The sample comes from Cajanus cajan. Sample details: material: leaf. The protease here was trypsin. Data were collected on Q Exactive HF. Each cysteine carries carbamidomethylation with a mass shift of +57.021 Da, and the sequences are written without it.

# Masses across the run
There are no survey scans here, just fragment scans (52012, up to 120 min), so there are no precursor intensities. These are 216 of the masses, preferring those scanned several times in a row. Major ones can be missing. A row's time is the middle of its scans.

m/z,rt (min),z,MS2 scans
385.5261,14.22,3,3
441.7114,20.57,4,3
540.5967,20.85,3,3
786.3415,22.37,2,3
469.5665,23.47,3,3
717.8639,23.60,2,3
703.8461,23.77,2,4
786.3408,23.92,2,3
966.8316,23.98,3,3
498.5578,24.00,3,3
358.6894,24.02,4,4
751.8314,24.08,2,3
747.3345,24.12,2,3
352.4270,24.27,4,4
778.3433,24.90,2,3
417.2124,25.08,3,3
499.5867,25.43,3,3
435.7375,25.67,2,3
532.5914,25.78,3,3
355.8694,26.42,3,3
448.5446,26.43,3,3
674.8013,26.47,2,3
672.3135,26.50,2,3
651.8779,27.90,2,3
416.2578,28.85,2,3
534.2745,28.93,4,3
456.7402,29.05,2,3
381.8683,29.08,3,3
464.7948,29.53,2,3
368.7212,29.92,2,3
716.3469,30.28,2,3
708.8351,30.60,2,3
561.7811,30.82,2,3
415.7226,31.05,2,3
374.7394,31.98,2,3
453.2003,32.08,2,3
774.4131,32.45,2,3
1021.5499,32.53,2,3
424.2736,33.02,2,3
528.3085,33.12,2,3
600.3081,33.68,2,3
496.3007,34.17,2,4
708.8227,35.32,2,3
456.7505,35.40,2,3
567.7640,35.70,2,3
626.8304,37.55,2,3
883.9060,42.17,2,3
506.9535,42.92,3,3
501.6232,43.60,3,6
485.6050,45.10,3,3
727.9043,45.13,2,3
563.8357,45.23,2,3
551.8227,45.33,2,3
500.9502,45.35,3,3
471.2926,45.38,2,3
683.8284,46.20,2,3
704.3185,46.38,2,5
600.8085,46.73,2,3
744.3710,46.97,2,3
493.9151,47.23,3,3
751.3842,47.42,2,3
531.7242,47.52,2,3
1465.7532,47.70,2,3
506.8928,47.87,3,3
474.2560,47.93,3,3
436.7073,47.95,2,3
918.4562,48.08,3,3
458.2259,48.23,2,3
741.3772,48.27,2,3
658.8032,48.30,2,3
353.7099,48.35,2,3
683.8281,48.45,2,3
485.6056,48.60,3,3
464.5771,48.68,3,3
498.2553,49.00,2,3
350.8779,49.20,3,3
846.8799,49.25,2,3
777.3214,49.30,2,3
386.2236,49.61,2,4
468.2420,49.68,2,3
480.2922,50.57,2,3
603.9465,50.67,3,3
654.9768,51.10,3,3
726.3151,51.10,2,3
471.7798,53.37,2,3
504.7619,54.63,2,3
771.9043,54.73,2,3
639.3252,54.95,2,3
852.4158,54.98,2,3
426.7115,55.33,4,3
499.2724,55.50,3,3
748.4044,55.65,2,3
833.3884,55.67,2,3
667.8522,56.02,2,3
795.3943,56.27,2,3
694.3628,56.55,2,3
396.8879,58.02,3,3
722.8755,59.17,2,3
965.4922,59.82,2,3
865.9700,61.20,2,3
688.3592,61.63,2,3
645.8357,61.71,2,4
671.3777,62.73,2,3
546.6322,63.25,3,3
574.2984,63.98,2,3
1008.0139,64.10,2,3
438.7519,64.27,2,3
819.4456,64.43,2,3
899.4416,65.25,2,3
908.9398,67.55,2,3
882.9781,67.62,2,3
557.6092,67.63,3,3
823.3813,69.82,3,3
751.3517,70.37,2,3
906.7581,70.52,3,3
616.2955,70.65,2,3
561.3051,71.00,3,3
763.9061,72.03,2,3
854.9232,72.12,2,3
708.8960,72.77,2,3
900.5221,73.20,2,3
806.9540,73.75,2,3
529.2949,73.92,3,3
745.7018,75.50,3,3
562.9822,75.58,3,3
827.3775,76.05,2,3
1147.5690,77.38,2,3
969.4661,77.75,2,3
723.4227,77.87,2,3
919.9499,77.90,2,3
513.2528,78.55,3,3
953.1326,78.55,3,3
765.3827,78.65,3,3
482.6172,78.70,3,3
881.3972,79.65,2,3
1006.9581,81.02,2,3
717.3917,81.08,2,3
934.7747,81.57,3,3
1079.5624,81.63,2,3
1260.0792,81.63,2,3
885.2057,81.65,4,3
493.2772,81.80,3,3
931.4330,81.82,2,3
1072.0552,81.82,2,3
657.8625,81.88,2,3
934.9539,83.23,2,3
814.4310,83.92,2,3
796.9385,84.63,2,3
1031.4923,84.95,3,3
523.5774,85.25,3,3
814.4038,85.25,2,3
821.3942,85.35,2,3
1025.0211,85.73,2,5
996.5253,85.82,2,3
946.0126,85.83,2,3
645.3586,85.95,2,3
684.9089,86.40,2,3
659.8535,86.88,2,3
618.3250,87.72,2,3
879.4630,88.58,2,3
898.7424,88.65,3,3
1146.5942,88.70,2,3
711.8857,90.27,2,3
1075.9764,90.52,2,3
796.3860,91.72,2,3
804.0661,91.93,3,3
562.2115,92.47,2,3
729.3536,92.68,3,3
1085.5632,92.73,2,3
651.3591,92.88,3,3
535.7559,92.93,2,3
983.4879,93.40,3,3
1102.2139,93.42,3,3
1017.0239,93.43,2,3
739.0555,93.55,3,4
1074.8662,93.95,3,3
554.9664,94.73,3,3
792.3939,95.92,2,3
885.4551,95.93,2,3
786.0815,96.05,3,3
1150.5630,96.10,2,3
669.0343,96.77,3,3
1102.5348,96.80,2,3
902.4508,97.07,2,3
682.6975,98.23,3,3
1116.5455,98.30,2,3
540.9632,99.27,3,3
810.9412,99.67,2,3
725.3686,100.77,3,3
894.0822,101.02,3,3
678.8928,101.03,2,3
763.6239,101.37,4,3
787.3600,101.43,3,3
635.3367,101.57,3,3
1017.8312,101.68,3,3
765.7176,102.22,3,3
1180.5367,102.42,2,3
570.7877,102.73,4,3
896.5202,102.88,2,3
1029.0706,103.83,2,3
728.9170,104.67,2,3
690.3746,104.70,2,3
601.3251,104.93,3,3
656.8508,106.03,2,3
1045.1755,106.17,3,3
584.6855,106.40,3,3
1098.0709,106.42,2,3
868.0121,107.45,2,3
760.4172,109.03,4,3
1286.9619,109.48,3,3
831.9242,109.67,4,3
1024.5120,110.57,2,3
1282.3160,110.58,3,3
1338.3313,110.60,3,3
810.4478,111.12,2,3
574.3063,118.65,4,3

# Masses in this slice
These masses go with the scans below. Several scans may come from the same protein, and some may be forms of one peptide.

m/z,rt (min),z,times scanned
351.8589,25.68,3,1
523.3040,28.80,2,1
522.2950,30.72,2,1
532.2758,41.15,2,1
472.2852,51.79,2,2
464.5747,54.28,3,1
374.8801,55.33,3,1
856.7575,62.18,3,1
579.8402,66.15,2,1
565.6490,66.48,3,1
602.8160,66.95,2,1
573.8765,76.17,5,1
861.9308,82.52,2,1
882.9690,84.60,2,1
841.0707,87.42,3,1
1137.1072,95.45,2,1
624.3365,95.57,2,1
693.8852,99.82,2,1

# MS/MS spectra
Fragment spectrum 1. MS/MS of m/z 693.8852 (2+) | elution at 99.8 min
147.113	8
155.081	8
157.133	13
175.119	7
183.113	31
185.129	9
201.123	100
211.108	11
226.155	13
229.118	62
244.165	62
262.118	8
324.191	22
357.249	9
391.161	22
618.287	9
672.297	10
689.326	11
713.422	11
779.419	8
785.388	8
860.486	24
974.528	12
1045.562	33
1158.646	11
Interpretation: EVLANFENLLPK (99%)
Source protein: a variant or close relative of glutamate synthase (NADH) (KK1_004740, A0A151TYN3)
Fragment ions: 147.11 (y1) | 157.13 (internal LA-CO) | 185.13 (internal LA) | 201.12 (a2) | 211.11 (b2-H2O) | 226.16 (y2-H2O) | 229.12 (b2) | 244.17 (y2) | 262.12 (internal NF) | 324.19 (b3-H2O) | 357.25 (y3) | 391.16 (internal NFE) | 713.42 (y6) | 785.39 (b7-H2O) | 860.49 (y7) | 974.53 (y8) | 1045.56 (y9) | 1158.65 (y10)

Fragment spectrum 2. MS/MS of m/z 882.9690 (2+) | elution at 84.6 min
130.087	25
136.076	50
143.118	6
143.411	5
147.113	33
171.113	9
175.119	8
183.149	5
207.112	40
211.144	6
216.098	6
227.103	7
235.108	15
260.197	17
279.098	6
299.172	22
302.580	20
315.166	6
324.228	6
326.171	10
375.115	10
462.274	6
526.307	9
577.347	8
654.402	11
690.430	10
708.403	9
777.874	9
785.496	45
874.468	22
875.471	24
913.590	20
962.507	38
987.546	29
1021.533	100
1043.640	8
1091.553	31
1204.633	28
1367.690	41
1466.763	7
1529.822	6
Interpretation: GLQVYIESPIYNVNR (99%)
Source protein: a variant or close relative of glutamate synthase (NADH) (KK1_004740, A0A151TYN3)
Fragment ions: 136.08 (imm Y) | 143.12 (a2) | 171.11 (b2) | 175.12 (y1) | 299.17 (b3) | 875.47 (y7) | 962.51 (y8) | 1091.55 (y9) | 1204.63 (y10) | 1367.69 (y11) | 1466.76 (y12)

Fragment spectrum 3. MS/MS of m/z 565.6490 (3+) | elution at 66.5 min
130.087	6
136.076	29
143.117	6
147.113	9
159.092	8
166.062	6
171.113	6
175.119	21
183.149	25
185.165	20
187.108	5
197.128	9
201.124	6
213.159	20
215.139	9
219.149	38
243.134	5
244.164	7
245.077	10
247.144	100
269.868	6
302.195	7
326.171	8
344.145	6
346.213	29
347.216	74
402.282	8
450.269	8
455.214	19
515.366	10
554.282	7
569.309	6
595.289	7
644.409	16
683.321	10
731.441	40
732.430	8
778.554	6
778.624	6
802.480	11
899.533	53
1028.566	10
Interpretation: IPIDEVEPASEIVKR (99%)
Source protein: glutamate synthase (NADH) (KK1_004740, A0A151TYN3)
Fragment ions: 175.12 (y1) | 183.15 (a2) | 326.17 (internal PID) | 344.15 (internal DEV) | 402.28 (y3) | 450.27 (y8²⁺) | 455.21 (internal PIDE) | 515.37 (y4) | 554.28 (internal PIDEV) | 644.41 (y5) | 683.32 (internal PIDEVE) | 731.44 (y6) | 802.48 (y7) | 899.53 (y8) | 1028.57 (y9)

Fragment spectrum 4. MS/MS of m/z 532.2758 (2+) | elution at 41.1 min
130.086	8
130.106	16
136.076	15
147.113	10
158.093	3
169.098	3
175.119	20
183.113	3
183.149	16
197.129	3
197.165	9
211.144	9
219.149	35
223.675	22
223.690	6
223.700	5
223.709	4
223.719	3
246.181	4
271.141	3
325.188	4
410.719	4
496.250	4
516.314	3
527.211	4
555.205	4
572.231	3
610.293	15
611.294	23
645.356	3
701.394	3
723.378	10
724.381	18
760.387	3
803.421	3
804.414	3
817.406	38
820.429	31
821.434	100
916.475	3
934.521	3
Interpretation: FVGDENGVVK (98%)
Source protein: glutamate synthase (NADH) (KK1_004740, A0A151TYN3)
Fragment ions: 130.09 (y1-NH3) | 147.11 (y1) | 219.15 (a2) | 246.18 (y2) | 271.14 (internal NGV) | 516.31 (y5) | 645.36 (y6) | 760.39 (y7) | 817.41 (y8) | 916.48 (y9)

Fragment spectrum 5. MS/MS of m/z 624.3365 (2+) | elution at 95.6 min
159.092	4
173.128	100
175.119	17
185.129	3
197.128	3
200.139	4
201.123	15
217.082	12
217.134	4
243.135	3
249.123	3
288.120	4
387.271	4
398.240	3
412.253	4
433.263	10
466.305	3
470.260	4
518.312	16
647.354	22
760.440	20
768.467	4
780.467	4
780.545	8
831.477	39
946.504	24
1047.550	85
Interpretation: TVTDALEMLVR (99%)
Source protein: glutamate synthase (NADH) (KK1_004740, A0A151TYN3)
Fragment ions: 173.13 (a2) | 175.12 (y1) | 185.13 (internal AL) | 201.12 (b2) | 217.08 (internal TD) | 243.14 (internal LE) | 288.12 (internal TDA) | 387.27 (y3) | 518.31 (y4) | 647.35 (y5) | 760.44 (y6) | 831.48 (y7) | 946.50 (y8) | 1047.55 (y9)

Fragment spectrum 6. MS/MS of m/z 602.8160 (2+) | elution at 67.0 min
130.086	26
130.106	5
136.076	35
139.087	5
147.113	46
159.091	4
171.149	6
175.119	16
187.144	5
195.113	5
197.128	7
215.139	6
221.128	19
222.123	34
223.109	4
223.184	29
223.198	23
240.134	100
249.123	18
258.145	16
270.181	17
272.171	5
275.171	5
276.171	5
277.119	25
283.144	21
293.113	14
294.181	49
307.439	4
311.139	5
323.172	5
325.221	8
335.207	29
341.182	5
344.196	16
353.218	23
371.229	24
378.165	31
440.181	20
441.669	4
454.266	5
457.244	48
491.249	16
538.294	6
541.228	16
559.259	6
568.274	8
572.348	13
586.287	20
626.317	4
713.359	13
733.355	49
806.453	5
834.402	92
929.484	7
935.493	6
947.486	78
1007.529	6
Interpretation: EKLTFEYFK (99%)
Source protein: glutamate synthase (NADH) (KK1_004740, A0A151TYN3)
Fragment ions: 130.09 (y1-NH3) | 136.08 (imm Y) | 147.11 (y1) | 187.14 (internal LT-CO) | 197.13 (internal LT-H2O) | 215.14 (internal LT) | 221.13 (internal TF-CO) | 240.13 (b2-H2O) | 249.12 (internal TF) | 258.15 (b2) | 276.17 (y2-H2O) | 277.12 (internal FE) | 283.14 (internal YF-CO) | 293.11 (internal EY) | 294.18 (y2) | 311.14 (internal YF) | 353.22 (b3-H2O) | 371.23 (b3) | 378.17 (internal TFE) | 440.18 (internal FEY) | 454.27 (b4-H2O) | 457.24 (y3) | 491.25 (internal LTFE) | 538.29 (y8²⁺) | 541.23 (internal TFEY) | 568.27 (y4-H2O) | 586.29 (y4) | 733.36 (y5) | 834.40 (y6) | 929.48 (y7-H2O) | 947.49 (y7)

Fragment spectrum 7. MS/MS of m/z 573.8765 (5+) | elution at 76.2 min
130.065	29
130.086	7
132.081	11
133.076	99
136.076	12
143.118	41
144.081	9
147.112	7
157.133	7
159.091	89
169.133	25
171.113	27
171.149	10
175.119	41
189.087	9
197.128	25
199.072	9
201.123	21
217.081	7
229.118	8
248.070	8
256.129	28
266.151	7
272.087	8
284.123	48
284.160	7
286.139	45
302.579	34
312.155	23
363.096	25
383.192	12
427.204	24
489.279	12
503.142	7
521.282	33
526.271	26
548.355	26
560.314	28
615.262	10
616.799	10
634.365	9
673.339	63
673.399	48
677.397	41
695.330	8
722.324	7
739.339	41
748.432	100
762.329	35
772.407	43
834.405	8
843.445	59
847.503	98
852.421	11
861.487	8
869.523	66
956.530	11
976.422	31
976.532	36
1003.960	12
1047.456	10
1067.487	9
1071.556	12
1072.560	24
Interpretation: unassigned
Seems to contain ions of: ESLASCDIAVFVHDR (3+, m/z 573.61): 175.12 (y1) | 217.08 (b2) | 427.20 (y3) | 526.27 (y4) | 673.34 (y5) | 772.41 (y6) | 843.45 (y7) | 956.53 (y8) | 1071.56 (y9)

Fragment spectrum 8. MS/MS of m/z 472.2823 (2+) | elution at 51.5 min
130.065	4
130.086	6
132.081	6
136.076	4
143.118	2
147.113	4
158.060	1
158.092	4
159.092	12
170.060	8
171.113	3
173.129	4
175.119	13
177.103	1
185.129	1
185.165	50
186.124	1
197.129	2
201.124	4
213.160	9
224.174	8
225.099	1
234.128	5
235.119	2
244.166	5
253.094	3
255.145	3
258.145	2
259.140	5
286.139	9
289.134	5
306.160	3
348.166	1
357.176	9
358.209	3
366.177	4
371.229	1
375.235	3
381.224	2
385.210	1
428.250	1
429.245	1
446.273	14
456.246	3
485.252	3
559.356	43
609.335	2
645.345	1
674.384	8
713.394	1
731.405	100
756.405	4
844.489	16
Interpretation: VIGDIAVTR (99%)
Source protein: glutamate synthase (NADH) (KK1_004740, A0A151TYN3)
Fragment ions: 143.12 (internal IG-CO) | 158.09 (y1-NH3) | 171.11 (internal IG) | 173.13 (internal VT-CO) | 175.12 (y1) | 185.13 (internal IA) | 185.17 (a2) | 201.12 (internal VT) | 213.16 (b2) | 259.14 (y2-NH3) | 286.14 (internal IGD) | 357.18 (internal GDIA) | 358.21 (y3-NH3) | 375.24 (y3) | 385.21 (b4) | 429.25 (y4-NH3) | 446.27 (y4) | 559.36 (y5) | 674.38 (y6) | 713.39 (y7-H2O) | 731.41 (y7) | 844.49 (y8)

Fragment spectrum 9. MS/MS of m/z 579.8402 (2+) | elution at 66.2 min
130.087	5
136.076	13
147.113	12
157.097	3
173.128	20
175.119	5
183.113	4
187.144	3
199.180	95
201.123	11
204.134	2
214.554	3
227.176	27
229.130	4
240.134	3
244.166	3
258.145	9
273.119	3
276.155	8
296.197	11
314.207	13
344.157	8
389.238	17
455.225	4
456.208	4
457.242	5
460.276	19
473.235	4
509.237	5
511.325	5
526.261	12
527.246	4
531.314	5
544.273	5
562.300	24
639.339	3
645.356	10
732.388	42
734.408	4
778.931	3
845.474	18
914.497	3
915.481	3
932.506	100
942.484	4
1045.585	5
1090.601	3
Interpretation: LISLSNAALEK (99%)
Source protein: glutamate synthase (NADH) (KK1_004740, A0A151TYN3)
Fragment ions: 130.09 (y1-NH3) | 147.11 (y1) | 173.13 (internal IS-CO) | 183.11 (internal IS-H2O) | 199.18 (a2) | 201.12 (internal IS) | 227.18 (b2) | 258.15 (y2-H2O) | 273.12 (internal SNA) | 276.16 (y2) | 296.20 (b3-H2O) | 314.21 (b3) | 344.16 (internal SNAA) | 389.24 (y3) | 460.28 (y4) | 531.31 (y5) | 645.36 (y6) | 732.39 (y7) | 845.47 (y8) | 914.50 (y9-H2O) | 915.48 (y9-NH3) | 932.51 (y9) | 1045.59 (y10)

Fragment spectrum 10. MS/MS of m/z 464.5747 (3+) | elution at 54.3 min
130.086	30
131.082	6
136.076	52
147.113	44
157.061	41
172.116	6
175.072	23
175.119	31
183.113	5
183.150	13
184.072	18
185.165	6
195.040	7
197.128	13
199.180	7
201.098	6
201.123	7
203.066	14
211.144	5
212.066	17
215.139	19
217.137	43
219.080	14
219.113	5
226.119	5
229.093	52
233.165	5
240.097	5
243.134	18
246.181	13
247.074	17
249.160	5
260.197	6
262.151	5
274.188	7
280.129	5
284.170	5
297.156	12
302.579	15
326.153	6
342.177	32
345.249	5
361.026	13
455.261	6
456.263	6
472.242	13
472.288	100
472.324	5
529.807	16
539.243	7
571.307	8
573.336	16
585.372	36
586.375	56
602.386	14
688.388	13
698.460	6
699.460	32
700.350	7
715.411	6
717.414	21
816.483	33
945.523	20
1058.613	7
Interpretation: SDMLEVDKEVVK (99%)
Source protein: a variant or close relative of glutamate synthase (NADH) (KK1_004740, A0A151TYN3)
Fragment ions: 130.09 (y1-NH3) | 147.11 (y1) | 175.07 (a2) | 203.07 (b2) | 246.18 (y2) | 345.25 (y3) | 472.24 (internal EVDK) | 529.81 (y9²⁺) | 602.39 (y5) | 717.41 (y6) | 816.48 (y7) | 945.52 (y8) | 1058.61 (y9)
Probable second peptide in the scan: NNIIPISR (2+, m/z 463.77): 175.12 (y1) | 229.09 (b2) | 262.15 (y2) | 342.18 (b3) | 455.26 (b4) | 472.29 (y4) | 585.37 (y5) | 698.46 (y6)

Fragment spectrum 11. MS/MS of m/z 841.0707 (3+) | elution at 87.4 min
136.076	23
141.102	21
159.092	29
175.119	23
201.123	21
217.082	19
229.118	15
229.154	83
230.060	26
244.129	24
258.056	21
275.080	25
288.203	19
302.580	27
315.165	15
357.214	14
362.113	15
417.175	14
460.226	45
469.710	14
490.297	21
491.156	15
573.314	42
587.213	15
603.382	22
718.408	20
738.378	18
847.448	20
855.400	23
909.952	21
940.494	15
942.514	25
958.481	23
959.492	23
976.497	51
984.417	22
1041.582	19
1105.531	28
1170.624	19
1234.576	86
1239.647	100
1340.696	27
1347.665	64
Interpretation: unknown

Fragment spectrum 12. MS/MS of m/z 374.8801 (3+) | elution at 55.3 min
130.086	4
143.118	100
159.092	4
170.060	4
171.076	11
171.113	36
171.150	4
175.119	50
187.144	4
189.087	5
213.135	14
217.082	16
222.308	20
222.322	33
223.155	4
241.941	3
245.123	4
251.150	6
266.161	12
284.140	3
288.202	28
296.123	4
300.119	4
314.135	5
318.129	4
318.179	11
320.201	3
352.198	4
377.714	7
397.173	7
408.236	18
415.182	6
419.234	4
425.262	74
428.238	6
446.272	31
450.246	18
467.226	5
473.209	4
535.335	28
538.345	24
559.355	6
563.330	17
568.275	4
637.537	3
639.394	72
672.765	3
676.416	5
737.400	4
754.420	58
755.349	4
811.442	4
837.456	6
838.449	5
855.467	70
Interpretation: GLPTDTIHIR (99%)
Source protein: glutamate synthase (NADH) (KK1_004740, A0A151TYN3)
Fragment ions: 143.12 (a2) | 171.11 (b2) | 175.12 (y1) | 189.09 (internal TD-CO) | 213.14 (y3²⁺) | 217.08 (internal TD) | 223.16 (internal IH-CO) | 251.15 (internal IH) | 288.20 (y2) | 296.12 (internal PTD-H2O) | 300.12 (internal TDT-H2O) | 314.14 (internal PTD) | 318.13 (internal TDT) | 318.18 (y8³⁺) | 320.20 (y5²⁺) | 352.20 (internal TIH) | 377.71 (y6²⁺) | 408.24 (y3-NH3) | 415.18 (internal PTDT) | 419.23 (y7-H2O²⁺) | 425.26 (y3) | 428.24 (y7²⁺) | 467.23 (internal DTIH) | 538.35 (y4) | 639.39 (y5) | 737.40 (y6-NH3) | 754.42 (y6) | 837.46 (y7-H2O) | 838.45 (y7-NH3) | 855.47 (y7)

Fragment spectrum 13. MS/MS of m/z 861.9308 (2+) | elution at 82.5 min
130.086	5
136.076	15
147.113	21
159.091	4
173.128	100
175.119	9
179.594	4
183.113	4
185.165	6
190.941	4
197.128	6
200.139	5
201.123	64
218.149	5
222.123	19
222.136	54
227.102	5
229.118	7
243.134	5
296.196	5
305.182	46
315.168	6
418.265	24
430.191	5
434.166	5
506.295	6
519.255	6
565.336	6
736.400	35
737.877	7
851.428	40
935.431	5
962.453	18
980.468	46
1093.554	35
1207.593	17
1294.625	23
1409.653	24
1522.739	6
Interpretation: SLLDSNLEDGNFISAK (99%)
Source protein: a variant or close relative of glutamate synthase (NADH) (KK1_004740, A0A151TYN3)
Fragment ions: 130.09 (y1-NH3) | 147.11 (y1) | 173.13 (a2) | 183.11 (b2-H2O) | 200.14 (y2-H2O) | 201.12 (b2) | 218.15 (y2) | 229.12 (internal LD) | 243.13 (internal LE) | 296.20 (b3-H2O) | 305.18 (y3) | 315.17 (internal SNL) | 418.27 (y4) | 430.19 (internal LDSN) | 434.17 (internal DGNF) | 565.34 (y5) | 736.40 (y7) | 851.43 (y8) | 962.45 (y9-H2O) | 980.47 (y9) | 1093.55 (y10) | 1207.59 (y11) | 1294.63 (y12) | 1409.65 (y13) | 1522.74 (y14)

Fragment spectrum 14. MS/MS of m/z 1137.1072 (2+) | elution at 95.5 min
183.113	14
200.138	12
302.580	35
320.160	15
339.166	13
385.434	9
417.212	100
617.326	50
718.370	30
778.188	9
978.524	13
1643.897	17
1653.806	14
Interpretation: SALQTEPVIEQVFLTPSAQSK (60%); or something unlisted (40%)
Source protein: glutamate synthase (NADH) (KK1_004740, A0A151TYN3), if the peptide is right
Fragment ions: 617.33 (y6) | 718.37 (y7) | 978.52 (y9) | 1643.90 (y15)

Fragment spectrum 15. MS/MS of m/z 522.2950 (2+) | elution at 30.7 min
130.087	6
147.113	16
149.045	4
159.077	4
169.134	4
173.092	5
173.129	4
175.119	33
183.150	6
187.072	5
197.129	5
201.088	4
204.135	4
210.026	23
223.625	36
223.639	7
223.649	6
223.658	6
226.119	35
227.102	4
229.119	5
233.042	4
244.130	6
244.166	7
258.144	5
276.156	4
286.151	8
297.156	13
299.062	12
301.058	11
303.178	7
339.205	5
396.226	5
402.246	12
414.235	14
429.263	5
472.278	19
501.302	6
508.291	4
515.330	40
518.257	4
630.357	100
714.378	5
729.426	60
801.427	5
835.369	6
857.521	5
Interpretation: ADKVDIVQR (99%)
Source protein: a variant or close relative of glutamate synthase (NADH) (KK1_004740, A0A151TYN3)
Fragment ions: 159.08 (a2) | 175.12 (y1) | 187.07 (b2) | 229.12 (internal DI) | 244.13 (internal DK) | 286.15 (y2-NH3) | 297.16 (b3-H2O) | 303.18 (y2) | 396.23 (b4-H2O) | 402.25 (y3) | 414.24 (b4) | 429.26 (y7²⁺) | 515.33 (y4) | 630.36 (y5) | 729.43 (y6) | 857.52 (y7)

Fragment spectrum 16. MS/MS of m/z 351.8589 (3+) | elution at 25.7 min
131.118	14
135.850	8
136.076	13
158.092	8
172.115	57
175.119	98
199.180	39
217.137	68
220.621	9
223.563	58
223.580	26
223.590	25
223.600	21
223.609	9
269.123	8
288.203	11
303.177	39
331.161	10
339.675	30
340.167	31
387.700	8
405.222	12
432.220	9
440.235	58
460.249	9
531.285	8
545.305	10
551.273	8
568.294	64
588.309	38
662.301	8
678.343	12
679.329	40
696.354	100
Interpretation: MLIQQHQR (99%)
Source protein: glutamate synthase (NADH) (KK1_004740, A0A151TYN3)
Fragment ions: 158.09 (y1-NH3) | 175.12 (y1) | 217.14 (a2) | 220.62 (y3²⁺) | 303.18 (y2) | 340.17 (y5-NH3²⁺) | 405.22 (y6²⁺) | 440.24 (y3) | 551.27 (y4-NH3) | 568.29 (y4) | 679.33 (y5-NH3) | 696.35 (y5)

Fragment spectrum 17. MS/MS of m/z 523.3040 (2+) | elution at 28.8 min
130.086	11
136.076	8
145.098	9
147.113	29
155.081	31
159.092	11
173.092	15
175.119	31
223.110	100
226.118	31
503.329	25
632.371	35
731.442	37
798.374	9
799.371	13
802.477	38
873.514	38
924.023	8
Interpretation: ATAAVESLKR (99%)
Source protein: Ubiquitin-like modifier-activating enzyme ATG7 (KK1_021578, A0A151TLM8)
Fragment ions: 145.10 (a2) | 155.08 (b2-H2O) | 173.09 (b2) | 175.12 (y1) | 226.12 (b3-H2O) | 503.33 (y4) | 632.37 (y5) | 731.44 (y6) | 802.48 (y7) | 873.51 (y8)

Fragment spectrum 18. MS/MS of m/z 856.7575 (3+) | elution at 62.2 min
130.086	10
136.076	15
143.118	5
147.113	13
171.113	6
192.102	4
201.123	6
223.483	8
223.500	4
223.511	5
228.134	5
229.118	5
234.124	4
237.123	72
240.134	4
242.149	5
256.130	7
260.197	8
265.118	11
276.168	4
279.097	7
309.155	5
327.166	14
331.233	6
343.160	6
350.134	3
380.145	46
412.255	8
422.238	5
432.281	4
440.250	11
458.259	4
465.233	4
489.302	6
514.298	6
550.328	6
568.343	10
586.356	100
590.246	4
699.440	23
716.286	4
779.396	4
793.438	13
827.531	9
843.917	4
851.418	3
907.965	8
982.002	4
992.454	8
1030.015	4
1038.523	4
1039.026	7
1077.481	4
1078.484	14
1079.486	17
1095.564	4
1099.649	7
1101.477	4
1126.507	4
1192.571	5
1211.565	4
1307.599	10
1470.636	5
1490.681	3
Interpretation: no confident match

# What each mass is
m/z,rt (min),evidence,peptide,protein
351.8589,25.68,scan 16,MLIQQHQR,glutamate synthase (NADH) (A0A151TYN3)
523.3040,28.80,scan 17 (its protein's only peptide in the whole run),ATAAVESLKR,Ubiquitin-like modifier-activating enzyme ATG7 (A0A151TLM8) (rests on one peptide)
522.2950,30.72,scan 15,ADKVDIVQR,a variant or close relative of glutamate synthase (NADH) (A0A151TYN3)
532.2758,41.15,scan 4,FVGDENGVVK,glutamate synthase (NADH) (A0A151TYN3)
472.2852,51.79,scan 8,VIGDIAVTR,glutamate synthase (NADH) (A0A151TYN3)
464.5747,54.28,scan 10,SDMLEVDKEVVK,a variant or close relative of glutamate synthase (NADH) (A0A151TYN3)
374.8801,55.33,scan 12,GLPTDTIHIR,glutamate synthase (NADH) (A0A151TYN3)
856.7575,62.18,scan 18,unknown,-
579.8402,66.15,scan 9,LISLSNAALEK,glutamate synthase (NADH) (A0A151TYN3)
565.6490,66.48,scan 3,IPIDEVEPASEIVKR,glutamate synthase (NADH) (A0A151TYN3)
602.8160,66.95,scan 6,EKLTFEYFK,glutamate synthase (NADH) (A0A151TYN3)
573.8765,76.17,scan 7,unknown,-
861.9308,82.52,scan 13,SLLDSNLEDGNFISAK,a variant or close relative of glutamate synthase (NADH) (A0A151TYN3)
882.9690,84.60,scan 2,GLQVYIESPIYNVNR,a variant or close relative of glutamate synthase (NADH) (A0A151TYN3)
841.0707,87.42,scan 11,unknown,-
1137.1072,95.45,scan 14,SALQTEPVIEQVFLTPSAQSK (uncertain),"glutamate synthase (NADH) (A0A151TYN3), if the peptide is right"
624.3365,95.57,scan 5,TVTDALEMLVR,glutamate synthase (NADH) (A0A151TYN3)
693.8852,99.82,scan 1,EVLANFENLLPK,a variant or close relative of glutamate synthase (NADH) (A0A151TYN3)

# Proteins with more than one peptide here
- Scans 1, 2, 3, 4, 5, 6, 8, 9, 10, 12, 13, 15 and 16: 13 peptides of glutamate synthase (NADH) (KK1_004740, A0A151TYN3) or of its close relatives. Scan 14 may belong here too.